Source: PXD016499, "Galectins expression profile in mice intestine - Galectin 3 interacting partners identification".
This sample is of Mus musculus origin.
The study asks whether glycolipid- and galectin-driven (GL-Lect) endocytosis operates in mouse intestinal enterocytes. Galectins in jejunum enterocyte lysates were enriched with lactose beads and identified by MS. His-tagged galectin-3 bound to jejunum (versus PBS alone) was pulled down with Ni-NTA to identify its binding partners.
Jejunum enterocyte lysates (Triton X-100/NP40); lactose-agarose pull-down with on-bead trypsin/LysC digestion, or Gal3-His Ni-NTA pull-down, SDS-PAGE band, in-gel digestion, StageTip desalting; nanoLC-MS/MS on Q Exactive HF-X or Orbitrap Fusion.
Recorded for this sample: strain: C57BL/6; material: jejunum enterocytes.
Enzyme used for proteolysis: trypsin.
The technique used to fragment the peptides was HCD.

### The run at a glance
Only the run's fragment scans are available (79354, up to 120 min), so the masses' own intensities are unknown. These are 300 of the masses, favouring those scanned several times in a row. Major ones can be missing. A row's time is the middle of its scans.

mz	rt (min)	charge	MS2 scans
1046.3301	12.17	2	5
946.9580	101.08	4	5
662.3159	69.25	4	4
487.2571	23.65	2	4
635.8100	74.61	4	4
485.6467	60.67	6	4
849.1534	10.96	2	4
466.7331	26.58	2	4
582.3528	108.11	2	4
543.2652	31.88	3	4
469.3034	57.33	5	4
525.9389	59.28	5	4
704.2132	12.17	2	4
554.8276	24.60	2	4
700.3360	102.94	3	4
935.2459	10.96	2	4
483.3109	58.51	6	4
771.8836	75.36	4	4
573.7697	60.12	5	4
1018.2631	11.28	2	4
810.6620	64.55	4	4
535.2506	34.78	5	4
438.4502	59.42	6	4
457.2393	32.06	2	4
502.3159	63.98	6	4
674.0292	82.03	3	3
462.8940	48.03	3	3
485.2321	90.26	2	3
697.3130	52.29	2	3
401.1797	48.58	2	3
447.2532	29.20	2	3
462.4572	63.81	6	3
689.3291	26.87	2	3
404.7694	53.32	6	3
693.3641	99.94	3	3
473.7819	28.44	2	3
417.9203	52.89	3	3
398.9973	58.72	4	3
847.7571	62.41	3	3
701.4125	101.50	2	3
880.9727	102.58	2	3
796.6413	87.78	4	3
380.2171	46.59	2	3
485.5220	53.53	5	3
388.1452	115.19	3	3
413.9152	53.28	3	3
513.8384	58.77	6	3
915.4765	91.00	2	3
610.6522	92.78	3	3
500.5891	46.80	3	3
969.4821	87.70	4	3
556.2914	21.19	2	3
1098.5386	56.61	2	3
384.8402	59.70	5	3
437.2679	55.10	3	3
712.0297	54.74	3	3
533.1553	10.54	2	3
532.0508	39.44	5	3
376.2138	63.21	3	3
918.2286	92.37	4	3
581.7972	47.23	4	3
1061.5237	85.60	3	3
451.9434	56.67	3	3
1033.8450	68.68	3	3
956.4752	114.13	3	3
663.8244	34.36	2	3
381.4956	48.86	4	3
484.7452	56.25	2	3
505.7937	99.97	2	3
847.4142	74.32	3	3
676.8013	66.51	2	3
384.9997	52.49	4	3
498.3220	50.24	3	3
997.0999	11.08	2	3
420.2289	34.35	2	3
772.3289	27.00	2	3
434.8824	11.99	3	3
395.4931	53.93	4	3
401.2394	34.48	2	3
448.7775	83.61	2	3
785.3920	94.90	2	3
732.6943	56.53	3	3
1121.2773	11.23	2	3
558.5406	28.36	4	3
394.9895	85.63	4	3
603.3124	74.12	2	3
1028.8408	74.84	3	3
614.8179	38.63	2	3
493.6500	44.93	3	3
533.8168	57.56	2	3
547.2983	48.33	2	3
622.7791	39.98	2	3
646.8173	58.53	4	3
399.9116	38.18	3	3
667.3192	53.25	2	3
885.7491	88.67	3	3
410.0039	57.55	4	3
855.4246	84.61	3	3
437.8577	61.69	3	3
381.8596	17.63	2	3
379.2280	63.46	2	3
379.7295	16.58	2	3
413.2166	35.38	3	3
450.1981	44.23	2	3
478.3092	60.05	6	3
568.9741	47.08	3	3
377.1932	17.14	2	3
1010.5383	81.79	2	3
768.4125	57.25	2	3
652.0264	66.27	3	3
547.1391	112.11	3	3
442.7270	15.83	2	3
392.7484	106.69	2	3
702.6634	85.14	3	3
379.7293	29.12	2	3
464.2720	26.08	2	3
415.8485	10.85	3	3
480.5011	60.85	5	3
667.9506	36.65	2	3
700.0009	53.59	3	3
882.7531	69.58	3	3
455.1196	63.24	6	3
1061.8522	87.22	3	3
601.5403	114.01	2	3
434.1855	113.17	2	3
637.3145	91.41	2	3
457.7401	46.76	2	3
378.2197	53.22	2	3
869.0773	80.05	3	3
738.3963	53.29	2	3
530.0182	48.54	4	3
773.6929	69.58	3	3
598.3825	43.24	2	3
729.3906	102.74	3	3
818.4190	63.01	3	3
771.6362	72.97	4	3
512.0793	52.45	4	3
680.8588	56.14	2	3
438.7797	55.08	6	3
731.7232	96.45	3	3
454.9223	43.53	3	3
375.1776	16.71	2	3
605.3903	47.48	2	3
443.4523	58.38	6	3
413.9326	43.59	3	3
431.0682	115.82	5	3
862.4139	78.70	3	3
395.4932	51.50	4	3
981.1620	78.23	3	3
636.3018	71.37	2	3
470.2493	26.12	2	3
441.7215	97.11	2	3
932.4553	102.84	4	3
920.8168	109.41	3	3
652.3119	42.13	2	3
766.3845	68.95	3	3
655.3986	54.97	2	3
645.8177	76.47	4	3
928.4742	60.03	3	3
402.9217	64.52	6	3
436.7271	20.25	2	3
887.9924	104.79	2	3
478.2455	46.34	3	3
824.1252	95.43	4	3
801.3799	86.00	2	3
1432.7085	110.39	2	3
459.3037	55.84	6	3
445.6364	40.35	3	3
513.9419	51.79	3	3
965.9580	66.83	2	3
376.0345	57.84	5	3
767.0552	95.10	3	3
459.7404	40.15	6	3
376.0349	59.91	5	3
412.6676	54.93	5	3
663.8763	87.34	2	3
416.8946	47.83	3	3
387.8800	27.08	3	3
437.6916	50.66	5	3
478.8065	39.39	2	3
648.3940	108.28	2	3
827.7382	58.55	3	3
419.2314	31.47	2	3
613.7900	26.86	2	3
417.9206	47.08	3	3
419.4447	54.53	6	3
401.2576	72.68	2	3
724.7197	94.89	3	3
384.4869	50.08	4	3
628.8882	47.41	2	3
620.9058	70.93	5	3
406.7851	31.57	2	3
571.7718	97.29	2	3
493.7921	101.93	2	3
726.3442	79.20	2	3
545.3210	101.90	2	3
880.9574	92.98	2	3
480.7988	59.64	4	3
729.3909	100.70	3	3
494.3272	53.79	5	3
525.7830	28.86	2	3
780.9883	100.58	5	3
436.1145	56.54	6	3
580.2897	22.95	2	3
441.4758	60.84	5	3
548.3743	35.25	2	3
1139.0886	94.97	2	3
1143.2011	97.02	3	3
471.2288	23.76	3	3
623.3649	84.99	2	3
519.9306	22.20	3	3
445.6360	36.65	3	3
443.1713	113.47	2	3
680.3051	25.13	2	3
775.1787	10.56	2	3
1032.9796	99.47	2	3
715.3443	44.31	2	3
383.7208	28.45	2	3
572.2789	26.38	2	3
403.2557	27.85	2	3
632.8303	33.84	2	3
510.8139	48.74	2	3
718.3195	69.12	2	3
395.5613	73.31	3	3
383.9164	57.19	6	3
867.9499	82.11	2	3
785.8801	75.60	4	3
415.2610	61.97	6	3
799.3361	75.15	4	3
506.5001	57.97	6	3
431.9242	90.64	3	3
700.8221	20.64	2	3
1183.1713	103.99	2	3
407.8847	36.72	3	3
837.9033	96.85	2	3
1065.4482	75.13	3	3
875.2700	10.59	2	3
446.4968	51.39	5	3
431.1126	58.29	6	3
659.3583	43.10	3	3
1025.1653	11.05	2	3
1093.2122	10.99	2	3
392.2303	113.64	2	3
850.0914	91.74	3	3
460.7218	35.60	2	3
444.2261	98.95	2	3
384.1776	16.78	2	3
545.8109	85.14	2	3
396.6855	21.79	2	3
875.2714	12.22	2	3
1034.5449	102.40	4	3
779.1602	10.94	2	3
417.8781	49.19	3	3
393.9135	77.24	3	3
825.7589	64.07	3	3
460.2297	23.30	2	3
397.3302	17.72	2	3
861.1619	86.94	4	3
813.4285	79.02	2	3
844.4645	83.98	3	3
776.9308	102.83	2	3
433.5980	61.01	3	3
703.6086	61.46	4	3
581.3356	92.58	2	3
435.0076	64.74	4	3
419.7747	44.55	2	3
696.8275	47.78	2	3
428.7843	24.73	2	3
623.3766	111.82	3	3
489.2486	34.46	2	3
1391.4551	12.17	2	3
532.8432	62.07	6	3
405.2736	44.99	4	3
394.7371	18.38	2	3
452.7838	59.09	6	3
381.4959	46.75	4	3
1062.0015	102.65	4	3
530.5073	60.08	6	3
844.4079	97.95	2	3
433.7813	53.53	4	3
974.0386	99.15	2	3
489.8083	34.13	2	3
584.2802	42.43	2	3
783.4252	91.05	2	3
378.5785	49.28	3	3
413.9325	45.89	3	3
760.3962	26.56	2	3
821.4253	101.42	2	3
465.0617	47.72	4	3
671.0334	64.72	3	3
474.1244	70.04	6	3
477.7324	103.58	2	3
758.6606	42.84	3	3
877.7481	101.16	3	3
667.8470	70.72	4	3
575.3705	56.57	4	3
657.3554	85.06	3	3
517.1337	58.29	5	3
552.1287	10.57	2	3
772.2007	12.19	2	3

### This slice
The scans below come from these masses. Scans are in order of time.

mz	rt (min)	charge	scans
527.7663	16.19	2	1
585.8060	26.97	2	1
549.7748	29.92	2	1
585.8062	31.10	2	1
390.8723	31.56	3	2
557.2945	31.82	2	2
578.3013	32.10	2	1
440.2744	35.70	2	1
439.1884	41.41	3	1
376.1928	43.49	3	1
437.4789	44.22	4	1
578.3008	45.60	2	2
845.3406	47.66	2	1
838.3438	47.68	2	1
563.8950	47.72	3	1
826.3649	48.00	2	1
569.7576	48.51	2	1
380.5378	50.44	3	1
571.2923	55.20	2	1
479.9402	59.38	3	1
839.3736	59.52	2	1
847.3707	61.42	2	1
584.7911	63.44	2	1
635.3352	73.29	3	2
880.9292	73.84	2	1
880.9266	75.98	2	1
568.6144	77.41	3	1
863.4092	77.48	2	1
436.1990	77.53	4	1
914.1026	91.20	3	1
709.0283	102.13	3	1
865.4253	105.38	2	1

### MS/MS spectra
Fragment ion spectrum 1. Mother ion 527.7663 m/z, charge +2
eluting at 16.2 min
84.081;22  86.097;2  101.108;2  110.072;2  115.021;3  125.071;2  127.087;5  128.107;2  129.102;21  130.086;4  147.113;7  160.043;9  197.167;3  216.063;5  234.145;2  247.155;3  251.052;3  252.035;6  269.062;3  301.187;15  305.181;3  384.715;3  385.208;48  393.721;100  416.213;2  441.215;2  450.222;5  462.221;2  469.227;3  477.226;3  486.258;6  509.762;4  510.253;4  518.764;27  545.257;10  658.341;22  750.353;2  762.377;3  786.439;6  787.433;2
Proposed peptide: (+42.01)-LHERGDASK
Confidence: 75%
Explained peaks:
precursor-H2O 2+	518.764
Imm-K-NH3	84.081
y1-H2O	129.102
y1	147.113
y8 2+	450.222
y1-NH3	130.086
y3	305.181
y7	762.377
y5	477.226
y2	234.145
b6	750.353
a1	128.107
Imm-H	110.072
y8-H2O 2+	441.215
Imm-L/I	86.097
Imm-K	101.108

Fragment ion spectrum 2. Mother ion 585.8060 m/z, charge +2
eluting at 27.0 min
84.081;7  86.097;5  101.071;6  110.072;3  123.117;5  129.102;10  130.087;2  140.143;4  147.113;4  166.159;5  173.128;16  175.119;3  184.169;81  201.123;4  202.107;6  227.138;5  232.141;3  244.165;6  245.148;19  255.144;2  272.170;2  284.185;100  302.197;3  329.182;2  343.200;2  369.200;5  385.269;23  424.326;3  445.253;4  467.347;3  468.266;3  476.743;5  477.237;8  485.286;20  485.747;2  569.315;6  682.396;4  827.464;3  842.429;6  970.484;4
Proposed peptide: SIQC(+57.02)LTVH(+57.02)R
Confidence: 75%
Explained peaks:
a2	173.128
y7-NH3 2+	477.237
y6	842.429
y4	569.315
Imm-Q	101.071
y7-H2O 2+	476.743
y2	369.200
Imm-L/I	86.097
y7	970.484
b2	201.123
y5	682.396
Imm-H	110.072
y1	175.119
y3	468.266
y7 2+	485.747
b3	329.182

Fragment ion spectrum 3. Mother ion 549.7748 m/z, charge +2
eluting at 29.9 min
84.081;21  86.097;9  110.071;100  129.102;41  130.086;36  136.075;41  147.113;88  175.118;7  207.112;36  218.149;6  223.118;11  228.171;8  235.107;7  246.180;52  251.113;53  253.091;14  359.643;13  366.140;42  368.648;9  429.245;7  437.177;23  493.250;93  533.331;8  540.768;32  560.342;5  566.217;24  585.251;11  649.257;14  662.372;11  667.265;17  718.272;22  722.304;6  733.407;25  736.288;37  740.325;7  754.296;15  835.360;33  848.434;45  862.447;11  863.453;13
Proposed peptide: (+42.01)-AHDAETSVVK
Confidence: 99%
Explained peaks:
Imm-H	110.071
y9 2+	493.250
y1	147.113
b2	251.113
y2	246.180
y8	848.434
b3	366.140
y1-H2O	129.102
b7-H2O	736.288
y1-NH3	130.086
b8-H2O	835.360
precursor-H2O 2+	540.768
y7	733.407
b5	566.217
b4	437.177
Imm-K-NH3	84.081
b6	667.265
b7	754.296
internal HD	253.091
b6-H2O	649.257
a2	223.118
y6	662.372
b7-H2O 2+	368.648
y2-H2O	228.171
y5	533.331

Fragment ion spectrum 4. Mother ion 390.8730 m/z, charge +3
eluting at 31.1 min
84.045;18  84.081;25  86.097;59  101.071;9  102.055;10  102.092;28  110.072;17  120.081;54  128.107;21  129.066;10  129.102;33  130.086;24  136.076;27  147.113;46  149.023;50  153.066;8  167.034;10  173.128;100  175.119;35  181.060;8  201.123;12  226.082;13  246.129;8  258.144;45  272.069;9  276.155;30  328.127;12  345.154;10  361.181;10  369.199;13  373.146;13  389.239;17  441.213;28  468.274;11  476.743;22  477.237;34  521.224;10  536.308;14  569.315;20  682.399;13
Proposed peptide: SIQC(+57.02)LTVH(+57.02)R
Confidence: 90%
Explained peaks:
a2	173.128
Imm-L/I	86.097
y1	175.119
y7-NH3 2+	477.237
y4-H2O 2+	276.155
y7-H2O 2+	476.743
y4	569.315
Imm-Q-NH3	84.045
Imm-H	110.072
y2	369.199
y5	682.399
b2	201.123
Imm-Q	101.071

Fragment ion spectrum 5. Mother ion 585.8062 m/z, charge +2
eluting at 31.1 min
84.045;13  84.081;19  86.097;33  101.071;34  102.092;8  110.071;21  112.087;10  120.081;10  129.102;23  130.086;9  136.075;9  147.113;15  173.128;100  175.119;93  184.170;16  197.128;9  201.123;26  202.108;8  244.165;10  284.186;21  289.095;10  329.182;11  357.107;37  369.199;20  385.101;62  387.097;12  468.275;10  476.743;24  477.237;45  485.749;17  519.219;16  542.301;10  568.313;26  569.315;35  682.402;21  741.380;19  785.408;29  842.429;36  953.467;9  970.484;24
The same neutral mass as scan 4, at another charge and at about the same time. The peaks in common include scan 4's b2, y1, y2, y4 and y5.
Proposed peptide: SIQC(+57.02)LTVH(+57.02)R
Confidence: 90%
Explained peaks:
a2	173.128
y1	175.119
y7-NH3 2+	477.237
y6	842.429
y4	569.315
Imm-Q	101.071
Imm-L/I	86.097
b2	201.123
y7	970.484
y7-H2O 2+	476.743
Imm-H	110.071
y5	682.402
y2	369.199
y7 2+	485.749
Imm-Q-NH3	84.045
b3	329.182
Imm-R-NH3	112.087
internal QC(+57.02)	289.095
y7-NH3	953.467

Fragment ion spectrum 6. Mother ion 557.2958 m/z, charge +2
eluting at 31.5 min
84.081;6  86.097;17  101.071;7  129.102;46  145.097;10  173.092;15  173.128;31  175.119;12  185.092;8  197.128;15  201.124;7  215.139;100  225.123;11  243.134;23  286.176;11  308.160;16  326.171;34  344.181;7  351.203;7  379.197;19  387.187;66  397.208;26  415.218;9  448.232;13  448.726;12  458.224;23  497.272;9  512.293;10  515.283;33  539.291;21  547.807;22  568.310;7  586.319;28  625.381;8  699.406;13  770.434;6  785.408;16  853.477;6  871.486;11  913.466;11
Against scan 4, the neutral mass is about 57.02 Da lighter. Recurring here: scan 4's b2 and y1. Moved by the same mass: that scan's y4 to 512.293, y5 to 625.381.
Proposed peptide: SIQC(+57.02)LTVHR
Confidence: 99%
Explained peaks:
a2	173.128
Imm-L/I	86.097
y6	785.408
y7-H2O 2+	448.232
y7-NH3 2+	448.726
y1	175.119
y7	913.466
y4	512.293
y5	625.381
b2	201.124
Imm-Q	101.071

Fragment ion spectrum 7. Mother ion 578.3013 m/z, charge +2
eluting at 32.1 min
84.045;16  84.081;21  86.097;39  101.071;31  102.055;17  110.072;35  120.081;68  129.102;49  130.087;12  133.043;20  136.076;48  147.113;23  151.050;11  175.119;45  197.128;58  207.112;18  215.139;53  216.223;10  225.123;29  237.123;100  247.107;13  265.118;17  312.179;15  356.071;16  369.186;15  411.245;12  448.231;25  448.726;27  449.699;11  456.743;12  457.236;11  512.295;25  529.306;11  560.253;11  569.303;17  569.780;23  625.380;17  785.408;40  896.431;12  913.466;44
Against scan 6, this peptide measures about 42.01 Da heavier. Shared peaks include scan 6's y1, y4, y5, y6 and y7.
Proposed peptide: (+42.01)-SIQC(+57.02)LTVHR
Confidence: 85%
Explained peaks:
a2	215.139
y1	175.119
y7	913.466
y6	785.408
Imm-L/I	86.097
Imm-H	110.072
Imm-Q	101.071
b2-H2O	225.123
y7-NH3 2+	448.726
y4	512.295
y7-H2O 2+	448.231
precursor-NH3 2+	569.780
Imm-C(cam)	133.043
a1	102.055
precursor-H2O 2+	569.303
y5	625.380
Imm-Q-NH3	84.045
y2	312.179
y7-NH3	896.431
y3	411.245
y7 2+	457.236

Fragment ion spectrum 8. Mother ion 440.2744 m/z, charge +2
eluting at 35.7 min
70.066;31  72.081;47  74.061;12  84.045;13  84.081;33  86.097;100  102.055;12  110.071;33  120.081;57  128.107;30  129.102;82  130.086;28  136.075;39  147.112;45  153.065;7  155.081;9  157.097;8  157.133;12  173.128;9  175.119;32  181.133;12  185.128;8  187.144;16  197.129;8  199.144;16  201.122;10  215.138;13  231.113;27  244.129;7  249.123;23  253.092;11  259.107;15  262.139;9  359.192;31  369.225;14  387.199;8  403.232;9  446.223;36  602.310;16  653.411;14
Proposed peptide: none found

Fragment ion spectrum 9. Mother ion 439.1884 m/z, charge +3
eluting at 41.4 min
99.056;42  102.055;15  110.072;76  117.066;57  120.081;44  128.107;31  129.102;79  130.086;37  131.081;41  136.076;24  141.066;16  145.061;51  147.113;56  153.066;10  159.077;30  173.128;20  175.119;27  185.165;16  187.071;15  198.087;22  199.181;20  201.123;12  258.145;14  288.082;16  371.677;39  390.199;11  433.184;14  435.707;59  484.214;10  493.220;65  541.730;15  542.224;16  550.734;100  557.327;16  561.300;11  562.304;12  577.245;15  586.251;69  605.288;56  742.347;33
Proposed peptide: GSADDGAHSQNEK
Confidence: 99%
Explained peaks:
y10 2+	550.734
y1-H2O	129.102
Imm-H	110.072
y11 2+	586.251
y9 2+	493.220
y8 2+	435.707
a2	117.066
y1	147.113
y5	605.288
b2	145.061
internal SA-CO	131.081
y6 2+	371.677
y1-NH3	130.086
y6	742.347
internal SA	159.077
b3-H2O	198.087
internal SA-H2O	141.066
y10-NH3 2+	542.224
internal DDG	288.082
y10-H2O 2+	541.730
Imm-E	102.055
internal AD	187.071
y11-H2O 2+	577.245
precursor-H2O 3+	433.184
y2-H2O	258.145
y3	390.199
y9-H2O 2+	484.214

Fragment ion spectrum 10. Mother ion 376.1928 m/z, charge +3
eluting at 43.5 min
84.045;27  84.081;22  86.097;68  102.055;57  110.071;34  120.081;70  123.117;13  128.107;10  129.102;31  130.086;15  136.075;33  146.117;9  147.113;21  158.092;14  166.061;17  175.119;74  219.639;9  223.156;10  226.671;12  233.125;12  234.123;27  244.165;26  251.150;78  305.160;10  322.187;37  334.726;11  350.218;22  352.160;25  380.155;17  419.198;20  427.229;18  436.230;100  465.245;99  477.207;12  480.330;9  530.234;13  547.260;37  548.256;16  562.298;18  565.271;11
Proposed peptide: LHVDPENFR
Confidence: 99%
Explained peaks:
y3	436.230
b4	465.245
b2	251.150
y1	175.119
Imm-F	120.081
Imm-L/I	86.097
Imm-E	102.055
y2	322.187
y4-H2O	547.260
Imm-H	110.071
Imm-E-H2O	84.045
internal HVD	352.160
b3	350.218
b5	562.298
y1-NH3	158.092
b4 2+	233.125
y4	565.271
y2-NH3	305.160
a2	223.156

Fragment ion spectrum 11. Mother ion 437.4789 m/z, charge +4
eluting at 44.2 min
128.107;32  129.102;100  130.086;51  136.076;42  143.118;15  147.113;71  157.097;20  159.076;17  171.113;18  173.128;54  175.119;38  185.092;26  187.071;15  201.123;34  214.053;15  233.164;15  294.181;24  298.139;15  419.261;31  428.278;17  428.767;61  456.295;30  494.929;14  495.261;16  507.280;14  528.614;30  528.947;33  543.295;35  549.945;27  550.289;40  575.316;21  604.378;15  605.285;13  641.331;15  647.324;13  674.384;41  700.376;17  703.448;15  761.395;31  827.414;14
Proposed peptide: VTM(+15.99)GKEPPHLM(+15.99)SIFK
Confidence: 99%
Explained peaks:
y1-H2O	129.102
y1	147.113
a2	173.128
y1-NH3	130.086
y9 2+	543.295
b2	201.123
y14 3+	549.945
y2	294.181
y12 2+	700.376
y5	641.331

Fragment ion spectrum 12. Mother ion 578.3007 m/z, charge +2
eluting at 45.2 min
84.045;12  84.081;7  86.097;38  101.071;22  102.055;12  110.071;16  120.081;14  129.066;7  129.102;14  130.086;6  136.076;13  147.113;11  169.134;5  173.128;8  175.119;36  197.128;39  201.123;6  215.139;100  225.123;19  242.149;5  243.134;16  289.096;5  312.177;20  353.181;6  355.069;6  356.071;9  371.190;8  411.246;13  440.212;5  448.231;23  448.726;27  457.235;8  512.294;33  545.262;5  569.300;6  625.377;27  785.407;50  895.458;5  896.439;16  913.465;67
Same precursor as scan 7, but 13 min later. The peaks in common include that scan's y1, y2, y3, y4, y5, y6, y7 and y7 2+.
Proposed peptide: (+42.01)-SIQC(+57.02)LTVHR
Confidence: 80%
Explained peaks:
a2	215.139
y7	913.465
y6	785.407
Imm-L/I	86.097
y1	175.119
y4	512.294
y5	625.377
y7-NH3 2+	448.726
y7-H2O 2+	448.231
Imm-Q	101.071
y2	312.177
b2-H2O	225.123
Imm-H	110.071
y7-NH3	896.439
b2	243.134
y3	411.246
a1	102.055
Imm-Q-NH3	84.045
internal TV-CO	173.128
b3	371.190
y7 2+	457.235
b3-H2O	353.181
internal TV	201.123
precursor-H2O 2+	569.300
y7-H2O	895.458
internal IQ	242.149
internal QC(+57.02)	289.096

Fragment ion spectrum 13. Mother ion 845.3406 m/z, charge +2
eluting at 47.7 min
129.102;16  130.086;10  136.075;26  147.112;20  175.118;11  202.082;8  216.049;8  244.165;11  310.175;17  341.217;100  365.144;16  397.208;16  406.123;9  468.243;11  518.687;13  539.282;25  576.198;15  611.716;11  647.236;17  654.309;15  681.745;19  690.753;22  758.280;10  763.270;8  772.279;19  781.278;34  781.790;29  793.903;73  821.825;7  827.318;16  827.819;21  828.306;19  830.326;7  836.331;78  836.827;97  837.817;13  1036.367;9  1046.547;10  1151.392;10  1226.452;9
Proposed peptide: NSYVAGQYDDAASYK with a calcium ion in place of two protons (+37.947 Da); the site is not settled
Confidence: 90%
Explained peaks:
precursor-NH3 2+	836.827
precursor-H2O 2+	836.331
Imm-Y	136.075
y5	539.282
y1	147.112
y2	310.175
y1-H2O	129.102
b3	365.144
y3	397.208
y6	654.309
y4	468.243
y1-NH3	130.086
b10	1151.392
y11	1226.452
b9	1036.367
b2	202.082

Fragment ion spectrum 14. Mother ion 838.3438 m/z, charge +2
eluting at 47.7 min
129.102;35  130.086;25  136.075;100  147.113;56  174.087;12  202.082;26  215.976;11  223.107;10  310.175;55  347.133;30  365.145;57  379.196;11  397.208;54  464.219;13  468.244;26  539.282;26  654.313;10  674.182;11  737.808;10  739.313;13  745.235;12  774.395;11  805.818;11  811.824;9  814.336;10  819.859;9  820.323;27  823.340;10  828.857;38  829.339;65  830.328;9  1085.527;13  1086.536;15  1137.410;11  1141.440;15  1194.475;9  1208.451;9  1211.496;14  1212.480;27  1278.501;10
Against scan 13, this peptide measures about 13.99 Da lighter. The peaks in common include scan 13's b2, b3, y1, y2, y3, y4, y5 and y6. Moved by the same mass: scan 13's b10 to 1137.410, y11 to 1212.480.
Proposed peptide: NSYVAGQYDDAASYK plus an aluminium ion in place of three protons (+23.958 Da), site not determined
Confidence: 90%
Explained peaks:
Imm-Y	136.075
precursor-H2O 2+	829.339
b3	365.145
y1	147.113
y2	310.175
y3	397.208
y1-H2O	129.102
b3-H2O	347.133
y11	1212.480
y5	539.282
b2	202.082
y4	468.244
y1-NH3	130.086
y10	1141.440
b4	464.219
a2	174.087
y3-H2O	379.196
b10	1137.410
y13 2+	737.808
y6	654.313
y11-H2O	1194.475
b11	1208.451

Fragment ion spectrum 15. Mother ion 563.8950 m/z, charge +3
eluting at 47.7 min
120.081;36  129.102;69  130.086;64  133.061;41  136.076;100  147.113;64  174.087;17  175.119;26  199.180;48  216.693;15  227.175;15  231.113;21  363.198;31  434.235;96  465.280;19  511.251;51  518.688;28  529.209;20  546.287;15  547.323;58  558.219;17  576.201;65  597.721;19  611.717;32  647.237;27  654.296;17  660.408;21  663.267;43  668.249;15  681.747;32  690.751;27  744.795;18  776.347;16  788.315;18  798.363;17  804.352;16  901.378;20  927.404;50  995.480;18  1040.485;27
Proposed peptide: NSYVAGQYDDAASYK with a calcium ion in place of two protons (+37.947 Da) (unlocalised)
Confidence: 40%
Explained peaks:
Imm-Y	136.076
y1-H2O	129.102
y1-NH3	130.086
y1	147.113
y12 2+	663.267
y14 2+	788.315
y13 2+	744.795
a2	174.087
precursor-NH3 3+	558.219

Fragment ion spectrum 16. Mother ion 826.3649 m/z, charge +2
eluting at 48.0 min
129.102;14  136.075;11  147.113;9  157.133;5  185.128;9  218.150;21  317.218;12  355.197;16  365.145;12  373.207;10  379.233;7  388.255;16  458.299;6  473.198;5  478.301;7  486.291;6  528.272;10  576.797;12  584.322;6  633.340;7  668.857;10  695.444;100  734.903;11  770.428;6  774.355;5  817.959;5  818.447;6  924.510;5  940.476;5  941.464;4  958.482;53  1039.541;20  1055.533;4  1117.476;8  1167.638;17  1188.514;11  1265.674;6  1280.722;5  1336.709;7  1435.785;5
Compared with scan 14, the neutral mass is about 23.96 Da lighter. Shared peaks include scan 14's b3 and y1. Shifted by that mass: scan 14's y10 to 1117.476, y11 to 1188.514.
Proposed peptide: NSYVAGQYDDAASYK
Confidence: 90%
Explained peaks:
y1-H2O	129.102
b3	365.145
Imm-Y	136.075
y11	1188.514
y1	147.113
y10	1117.476
Likely interfering peptide: IASTLKDNDPPIAVAK (2+), giving b2 185.128, y2 218.150, y3 317.218, b4 373.207, y4 388.255, b5 486.291, y7 695.444, y9 924.510, b9 958.482, y10 1039.541, b10 1055.533, y11 1167.638, b12 1265.674, y12 1280.722, b13 1336.709, b14 1435.785

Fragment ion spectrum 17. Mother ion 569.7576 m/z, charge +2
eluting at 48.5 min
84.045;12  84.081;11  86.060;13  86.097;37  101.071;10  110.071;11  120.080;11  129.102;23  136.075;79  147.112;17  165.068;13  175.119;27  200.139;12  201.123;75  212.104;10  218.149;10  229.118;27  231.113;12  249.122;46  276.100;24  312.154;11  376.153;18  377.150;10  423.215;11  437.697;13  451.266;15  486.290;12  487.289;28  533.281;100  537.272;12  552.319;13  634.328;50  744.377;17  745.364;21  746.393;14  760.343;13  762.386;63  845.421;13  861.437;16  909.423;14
Proposed peptide: ASGYSFTDYK
Confidence: 60%
Explained peaks:
Imm-Y	136.075
y1-H2O	129.102
y1	147.112
y6	760.343
Imm-F	120.080
Imm-K-NH3	84.081

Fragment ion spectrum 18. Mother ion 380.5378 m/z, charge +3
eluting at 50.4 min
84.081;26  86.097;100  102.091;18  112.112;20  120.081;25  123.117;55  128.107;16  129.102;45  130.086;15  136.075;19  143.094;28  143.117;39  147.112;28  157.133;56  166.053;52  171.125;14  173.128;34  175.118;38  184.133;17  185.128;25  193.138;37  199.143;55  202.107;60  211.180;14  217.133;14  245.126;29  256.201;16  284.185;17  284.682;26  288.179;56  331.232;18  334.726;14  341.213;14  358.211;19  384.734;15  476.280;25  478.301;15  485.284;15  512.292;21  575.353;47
Proposed peptide: unidentified

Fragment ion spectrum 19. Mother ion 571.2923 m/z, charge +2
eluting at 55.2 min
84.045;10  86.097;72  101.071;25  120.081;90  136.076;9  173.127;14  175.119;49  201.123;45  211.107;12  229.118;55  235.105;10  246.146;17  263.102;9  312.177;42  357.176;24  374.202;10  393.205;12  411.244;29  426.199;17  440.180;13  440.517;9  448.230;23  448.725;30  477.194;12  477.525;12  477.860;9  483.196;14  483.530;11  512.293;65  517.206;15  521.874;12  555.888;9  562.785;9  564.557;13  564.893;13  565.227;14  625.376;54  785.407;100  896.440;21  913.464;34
Against scan 6, this peptide measures about 27.99 Da heavier. Recurring here: that scan's y1, y4, y5, y6 and y7. Moved by the same mass: that scan's b2 to 229.118.
Proposed peptide: (+27.99)-SIQC(+57.02)LTVHR
Confidence: 85%
Alternatives: S(+27.99)IQC(+57.02)LTVHR (prob. 5%)
Explained peaks (top candidate):
y6	785.407
Imm-L/I	86.097
y4	512.293
b2	229.118
y5	625.376
y1	175.119
a2	201.123
y2	312.177
y7	913.464
y7-NH3 2+	448.725
y3	411.244
Imm-Q	101.071
b3	357.176
y7-H2O 2+	448.230
y7-NH3	896.440
b4	517.206
b2-H2O	211.107
y6 2+	393.205
Imm-Q-NH3	84.045

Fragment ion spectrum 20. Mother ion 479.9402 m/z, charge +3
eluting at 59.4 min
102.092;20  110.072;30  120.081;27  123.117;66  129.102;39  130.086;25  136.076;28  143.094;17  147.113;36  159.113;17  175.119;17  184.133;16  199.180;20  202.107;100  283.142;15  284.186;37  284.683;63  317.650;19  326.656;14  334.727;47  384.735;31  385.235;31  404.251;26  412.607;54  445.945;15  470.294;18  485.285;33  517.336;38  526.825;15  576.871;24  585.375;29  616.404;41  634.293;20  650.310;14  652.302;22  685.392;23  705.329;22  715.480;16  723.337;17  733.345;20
Proposed peptide: (+42.01)-LSHANSAVVLSAVK
Confidence: 55%
Explained peaks:
y6	616.404
y1-H2O	129.102
y5	517.336
y1	147.113
y10-H2O 2+	485.285
Imm-H	110.072
y4	404.251
y1-NH3	130.086
b6	652.302
b7-H2O	705.329
b6-H2O	634.293
b6-H2O 2+	317.650
y3 2+	159.113
b7	723.337
y7	715.480
b5 2+	283.142
b6 2+	326.656

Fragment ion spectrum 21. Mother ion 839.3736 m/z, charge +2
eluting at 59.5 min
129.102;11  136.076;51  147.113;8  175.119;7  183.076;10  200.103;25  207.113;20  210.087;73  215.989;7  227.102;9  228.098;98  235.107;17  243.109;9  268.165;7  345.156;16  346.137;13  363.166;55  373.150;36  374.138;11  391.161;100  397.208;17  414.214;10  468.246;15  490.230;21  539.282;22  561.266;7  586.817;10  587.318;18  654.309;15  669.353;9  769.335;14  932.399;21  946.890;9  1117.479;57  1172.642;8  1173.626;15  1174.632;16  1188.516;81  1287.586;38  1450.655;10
Compared with scan 16, this peptide measures about 26.02 Da heavier. The peaks in common include scan 16's y1, y10 and y11. Moved by the same mass: scan 16's b3 to 391.161.
Proposed peptide: (+26.02)-NSYVAGQYDDAASYK
Confidence: 85%
Explained peaks:
b3	391.161
b2	228.098
y11	1188.516
b2-H2O	210.087
y10	1117.479
a3	363.166
Imm-Y	136.076
y12	1287.586
b3-H2O	373.150
a2	200.103
y5	539.282
b4	490.230
y8	932.399
y3	397.208
y4	468.246
y6	654.309
y7	769.335
y1-H2O	129.102
b3-NH3	374.138
y13	1450.655
y1	147.113
b5	561.266

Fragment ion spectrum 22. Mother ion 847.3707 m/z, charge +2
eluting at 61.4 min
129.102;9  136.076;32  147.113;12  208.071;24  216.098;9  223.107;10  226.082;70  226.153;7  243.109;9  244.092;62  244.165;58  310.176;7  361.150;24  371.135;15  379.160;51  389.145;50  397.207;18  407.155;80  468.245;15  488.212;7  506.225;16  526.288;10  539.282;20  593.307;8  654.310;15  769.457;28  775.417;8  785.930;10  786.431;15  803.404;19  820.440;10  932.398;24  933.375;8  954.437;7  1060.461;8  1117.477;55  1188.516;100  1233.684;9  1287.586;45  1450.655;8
Compared with scan 16, the neutral mass is about 42.01 Da heavier. The peaks in common include scan 16's y1, y10 and y11. Moved by the same mass: that scan's b3 to 407.155.
Proposed peptide: (+42.01)-NSYVAGQYDDAASYK
Confidence: 85%
Explained peaks:
y11	1188.516
b3	407.155
b2-H2O	226.082
b2	244.092
y10	1117.477
a3	379.160
b3-H2O	389.145
y12	1287.586
Imm-Y	136.076
y8	932.398
y5	539.282
y3	397.207
b4	506.225
y4	468.245
y6	654.310
y1	147.113
a2	216.098
y1-H2O	129.102
y13	1450.655
y9	1060.461
b4-H2O	488.212
y2	310.176

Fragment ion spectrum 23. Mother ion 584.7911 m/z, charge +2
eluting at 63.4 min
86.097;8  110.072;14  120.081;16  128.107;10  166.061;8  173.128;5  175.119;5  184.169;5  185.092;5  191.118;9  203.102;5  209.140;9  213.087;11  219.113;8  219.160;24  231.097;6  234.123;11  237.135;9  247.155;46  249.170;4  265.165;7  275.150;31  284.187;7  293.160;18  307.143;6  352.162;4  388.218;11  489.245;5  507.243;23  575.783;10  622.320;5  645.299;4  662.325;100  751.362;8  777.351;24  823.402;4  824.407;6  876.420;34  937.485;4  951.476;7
Proposed peptide: (+42.01)-LHVDPENFR
Confidence: 85%
Explained peaks:
y5	662.325
y7	876.420
b2-H2O	275.150
y6	777.351
y8 2+	507.243
b2	293.160
Imm-F	120.081
Imm-H	110.072
internal DP	213.087
a1	128.107
precursor-H2O 2+	575.783
internal HV-CO	209.140
internal HV	237.135
Imm-L/I	86.097
a2	265.165
b4-H2O	489.245
y1	175.119
internal DP-CO	185.092
y5-NH3	645.299
internal HVD	352.162

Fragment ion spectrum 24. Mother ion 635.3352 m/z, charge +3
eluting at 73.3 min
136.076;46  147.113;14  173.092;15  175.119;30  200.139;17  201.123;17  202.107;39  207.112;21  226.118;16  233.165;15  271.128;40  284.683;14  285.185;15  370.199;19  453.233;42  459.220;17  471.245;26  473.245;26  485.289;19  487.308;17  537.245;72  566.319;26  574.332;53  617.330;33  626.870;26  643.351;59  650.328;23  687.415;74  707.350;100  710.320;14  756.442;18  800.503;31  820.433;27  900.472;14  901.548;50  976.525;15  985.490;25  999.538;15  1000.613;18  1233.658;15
Proposed peptide: TASAQPVSSVGVLGLGTM(+15.99)GR
Confidence: 90%
Explained peaks:
y7	707.350
y5	537.245
y7-CH4SO	643.351
y1	175.119
y8	820.433
y5-CH4SO	473.245
b11	985.490
y6	650.328
b5	459.220
b2	173.092
y10	976.525

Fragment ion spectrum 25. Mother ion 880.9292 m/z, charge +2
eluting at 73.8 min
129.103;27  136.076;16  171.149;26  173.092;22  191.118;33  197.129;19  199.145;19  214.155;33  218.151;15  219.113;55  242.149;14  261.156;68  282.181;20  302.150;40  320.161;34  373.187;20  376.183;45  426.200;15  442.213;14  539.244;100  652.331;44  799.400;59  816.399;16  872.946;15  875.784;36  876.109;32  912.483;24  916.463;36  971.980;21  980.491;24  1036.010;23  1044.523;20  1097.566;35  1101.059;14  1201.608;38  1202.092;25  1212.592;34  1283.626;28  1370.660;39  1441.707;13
Proposed peptide: no reliable match

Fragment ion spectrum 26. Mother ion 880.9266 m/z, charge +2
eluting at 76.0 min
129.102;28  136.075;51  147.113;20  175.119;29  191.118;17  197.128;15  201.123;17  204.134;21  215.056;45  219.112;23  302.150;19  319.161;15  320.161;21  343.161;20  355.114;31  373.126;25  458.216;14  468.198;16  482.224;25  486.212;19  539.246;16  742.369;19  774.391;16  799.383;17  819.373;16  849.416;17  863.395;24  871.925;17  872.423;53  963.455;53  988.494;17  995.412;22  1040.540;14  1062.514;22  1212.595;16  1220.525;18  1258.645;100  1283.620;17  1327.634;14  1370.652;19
Proposed peptide: FATASAD(+57.02)GQIFIYDGK
Confidence: 75%
Explained peaks:
precursor-NH3 2+	872.423
Imm-Y	136.075
y1-H2O	129.102
y4	482.224
b2	219.112
b3	320.161
y2	204.134
y1	147.113
y6	742.369
y12	1370.652
b3-H2O	302.150
a2	191.118
y11	1283.620
precursor-H2O 2+	871.925
y10	1212.595
internal FIYD	539.246
y3	319.161
y9	1040.540

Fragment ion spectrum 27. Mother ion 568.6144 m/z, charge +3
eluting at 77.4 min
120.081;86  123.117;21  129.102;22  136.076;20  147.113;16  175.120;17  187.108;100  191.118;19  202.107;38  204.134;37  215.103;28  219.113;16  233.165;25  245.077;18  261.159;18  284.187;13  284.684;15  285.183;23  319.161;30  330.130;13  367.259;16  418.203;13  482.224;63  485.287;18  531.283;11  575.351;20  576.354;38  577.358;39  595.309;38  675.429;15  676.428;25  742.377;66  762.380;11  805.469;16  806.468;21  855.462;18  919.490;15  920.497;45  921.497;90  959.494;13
Proposed peptide: FATASADGQIFIYDGK
Confidence: 99%
Explained peaks:
y2-NH3	187.108
Imm-F	120.081
y6	742.377
y4	482.224
y5	595.309
y2	204.134
y3	319.161
internal IF-CO	233.165
y1-H2O	129.102
Imm-Y	136.076
a2	191.118
internal IF	261.159
y7	855.462
y1	147.113
b2	219.113

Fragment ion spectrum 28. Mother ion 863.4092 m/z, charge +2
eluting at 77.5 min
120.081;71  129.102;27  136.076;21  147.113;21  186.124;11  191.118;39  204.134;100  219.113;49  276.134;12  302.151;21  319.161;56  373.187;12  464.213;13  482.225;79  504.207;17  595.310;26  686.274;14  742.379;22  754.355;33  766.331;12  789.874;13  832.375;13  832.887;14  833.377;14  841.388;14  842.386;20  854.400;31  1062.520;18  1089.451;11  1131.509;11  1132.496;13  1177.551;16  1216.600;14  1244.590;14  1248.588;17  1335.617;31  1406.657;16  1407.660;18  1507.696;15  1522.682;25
Compared with scan 27, the neutral mass is about 21.98 Da heavier. Shared peaks include scan 27's b2, y1, y2, y3, y4, y5 and y6.
Proposed peptide: FATASADGQIFIYDGK and a sodium ion in place of a proton (+21.982 Da), position not fixed by the fragments
Confidence: 90%
Explained peaks:
y2	204.134
y4	482.225
Imm-F	120.081
y3	319.161
b2	219.113
a2	191.118
y14 2+	754.355
precursor-H2O 2+	854.400
y12	1335.617
y1-H2O	129.102
y5	595.310
b14	1522.682
y6	742.379
Imm-Y	136.076
y1	147.113
b3-H2O	302.151
b13	1407.660
y11	1248.588
y13	1406.657
y10	1177.551
y14	1507.696
b12	1244.590
a12	1216.600
b7	686.274
y15 2+	789.874
y4-H2O	464.213
b4-H2O	373.187
y2-H2O	186.124
b11	1131.509

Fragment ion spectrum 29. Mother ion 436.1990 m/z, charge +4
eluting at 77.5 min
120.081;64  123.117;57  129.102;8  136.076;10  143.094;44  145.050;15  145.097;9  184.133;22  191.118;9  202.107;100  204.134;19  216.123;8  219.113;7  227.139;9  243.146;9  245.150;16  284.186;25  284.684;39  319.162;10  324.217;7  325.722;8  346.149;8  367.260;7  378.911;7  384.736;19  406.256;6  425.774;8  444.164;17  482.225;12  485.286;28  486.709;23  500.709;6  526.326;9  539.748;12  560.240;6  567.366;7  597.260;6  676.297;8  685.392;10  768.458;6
Proposed peptide: FATASADGQIFIYDGK, carrying a calcium ion in place of two protons (+37.947 Da) at an undetermined site
Confidence: 40%
Explained peaks:
Imm-F	120.081
y2	204.134
y4	482.225
Imm-Y	136.076
y3	319.162
a2	191.118
y1-H2O	129.102
y12 2+	676.297
b2	219.113
y10 2+	597.260

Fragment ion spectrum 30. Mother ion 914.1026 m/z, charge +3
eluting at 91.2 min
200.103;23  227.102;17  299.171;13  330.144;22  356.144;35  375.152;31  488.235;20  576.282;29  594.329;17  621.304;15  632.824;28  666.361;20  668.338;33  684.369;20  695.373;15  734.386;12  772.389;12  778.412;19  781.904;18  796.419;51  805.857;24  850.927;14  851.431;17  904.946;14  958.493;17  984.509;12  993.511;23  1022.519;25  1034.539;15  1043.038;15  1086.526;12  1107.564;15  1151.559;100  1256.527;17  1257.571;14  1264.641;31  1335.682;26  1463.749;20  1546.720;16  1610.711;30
Proposed peptide: QASVGAGIPYSVPAWSC(+57.02)QM(+15.99)IC(+57.02)GSGLK
Confidence: 60%
Explained peaks:
y14	1610.711
y14 2+	805.857
b2	200.103
b8-H2O	666.361
b8	684.369
y11	1256.527
y14-CH4SO	1546.720
y6	621.304
y7	734.386

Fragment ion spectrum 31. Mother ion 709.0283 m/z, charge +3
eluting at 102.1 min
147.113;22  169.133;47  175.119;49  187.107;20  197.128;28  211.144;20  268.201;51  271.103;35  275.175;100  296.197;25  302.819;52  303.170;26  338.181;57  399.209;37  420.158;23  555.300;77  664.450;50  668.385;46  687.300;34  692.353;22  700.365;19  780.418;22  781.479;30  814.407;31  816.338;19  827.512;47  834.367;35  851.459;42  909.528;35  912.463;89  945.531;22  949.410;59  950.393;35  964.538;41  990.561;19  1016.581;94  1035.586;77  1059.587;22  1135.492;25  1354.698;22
Proposed peptide: RPLVVVYYSVDFSFDYR
Confidence: 99%
Explained peaks:
y7	949.410
y2	338.181
b6	664.450
y1	175.119
b7	827.512
y6	834.367
y5	687.300
y9	1135.492
b9-H2O	1059.587
b8	990.561

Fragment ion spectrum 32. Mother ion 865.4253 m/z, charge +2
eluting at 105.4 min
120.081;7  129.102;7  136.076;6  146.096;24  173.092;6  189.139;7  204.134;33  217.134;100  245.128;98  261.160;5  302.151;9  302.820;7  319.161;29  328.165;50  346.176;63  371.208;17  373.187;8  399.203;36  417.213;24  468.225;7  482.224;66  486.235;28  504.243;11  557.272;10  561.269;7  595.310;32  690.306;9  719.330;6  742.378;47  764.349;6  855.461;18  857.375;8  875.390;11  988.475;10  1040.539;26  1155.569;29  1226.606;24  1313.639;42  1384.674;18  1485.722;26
Compared with scan 27, this peptide measures about 26.01 Da heavier. The peaks in common include scan 27's y2, y3, y4, y5, y6 and y7. Moved by the same mass: that scan's b2 to 245.128.
Proposed peptide: (+26.02)-FATASADGQIFIYDGK
Confidence: 80%
Explained peaks:
a2	217.134
b2	245.128
y4	482.224
b3	346.176
b3-H2O	328.165
y6	742.378
y12	1313.639
b4-H2O	399.203
y2	204.134
y5	595.310
y10	1155.569
y3	319.161
b5-H2O	486.235
y14	1485.722
y9	1040.539
b4	417.213
a1	146.096
y11	1226.606
y13	1384.674
y7	855.461
b5	504.243
b9	875.390
b6-H2O	557.272
b10	988.475
b7	690.306
b9-H2O	857.375
Imm-F	120.081
y1-H2O	129.102
Imm-Y	136.076
internal AT	173.092
internal IF	261.160

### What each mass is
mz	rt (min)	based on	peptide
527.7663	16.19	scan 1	(+42.01)-LHERGDASK (uncertain)
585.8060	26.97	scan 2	SIQC(+57.02)LTVH(+57.02)R (uncertain)
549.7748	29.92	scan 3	(+42.01)-AHDAETSVVK
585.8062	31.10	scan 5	SIQC(+57.02)LTVH(+57.02)R
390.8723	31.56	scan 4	SIQC(+57.02)LTVH(+57.02)R
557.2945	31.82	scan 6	SIQC(+57.02)LTVHR
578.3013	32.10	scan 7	(+42.01)-SIQC(+57.02)LTVHR
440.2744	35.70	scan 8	no label
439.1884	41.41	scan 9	GSADDGAHSQNEK
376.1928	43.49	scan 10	LHVDPENFR
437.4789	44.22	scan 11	VTM(+15.99)GKEPPHLM(+15.99)SIFK
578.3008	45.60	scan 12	(+42.01)-SIQC(+57.02)LTVHR (uncertain)
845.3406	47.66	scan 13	NSYVAGQYDDAASYK plus a calcium ion in place of two protons (+37.947 Da), site not determined
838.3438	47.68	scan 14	NSYVAGQYDDAASYK plus an aluminium ion in place of three protons (+23.958 Da), site not determined
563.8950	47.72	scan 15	NSYVAGQYDDAASYK with a calcium ion in place of two protons (+37.947 Da); the site is not settled (only a guess)
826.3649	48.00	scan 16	NSYVAGQYDDAASYK
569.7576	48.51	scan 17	ASGYSFTDYK (uncertain)
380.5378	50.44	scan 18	no label
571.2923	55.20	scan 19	(+27.99)-SIQC(+57.02)LTVHR (site uncertain)
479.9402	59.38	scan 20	(+42.01)-LSHANSAVVLSAVK (uncertain)
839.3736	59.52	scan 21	(+26.02)-NSYVAGQYDDAASYK
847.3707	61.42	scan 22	(+42.01)-NSYVAGQYDDAASYK
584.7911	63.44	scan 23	(+42.01)-LHVDPENFR
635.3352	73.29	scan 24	TASAQPVSSVGVLGLGTM(+15.99)GR
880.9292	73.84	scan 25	no label
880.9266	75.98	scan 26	FATASAD(+57.02)GQIFIYDGK (uncertain)
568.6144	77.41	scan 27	FATASADGQIFIYDGK
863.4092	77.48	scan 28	FATASADGQIFIYDGK and a sodium ion in place of a proton (+21.982 Da), position not fixed by the fragments
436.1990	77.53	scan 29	FATASADGQIFIYDGK + a calcium ion in place of two protons (+37.947 Da) (site open) (only a guess)
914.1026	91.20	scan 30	QASVGAGIPYSVPAWSC(+57.02)QM(+15.99)IC(+57.02)GSGLK (uncertain)
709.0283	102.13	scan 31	RPLVVVYYSVDFSFDYR
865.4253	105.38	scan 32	(+26.02)-FATASADGQIFIYDGK (uncertain)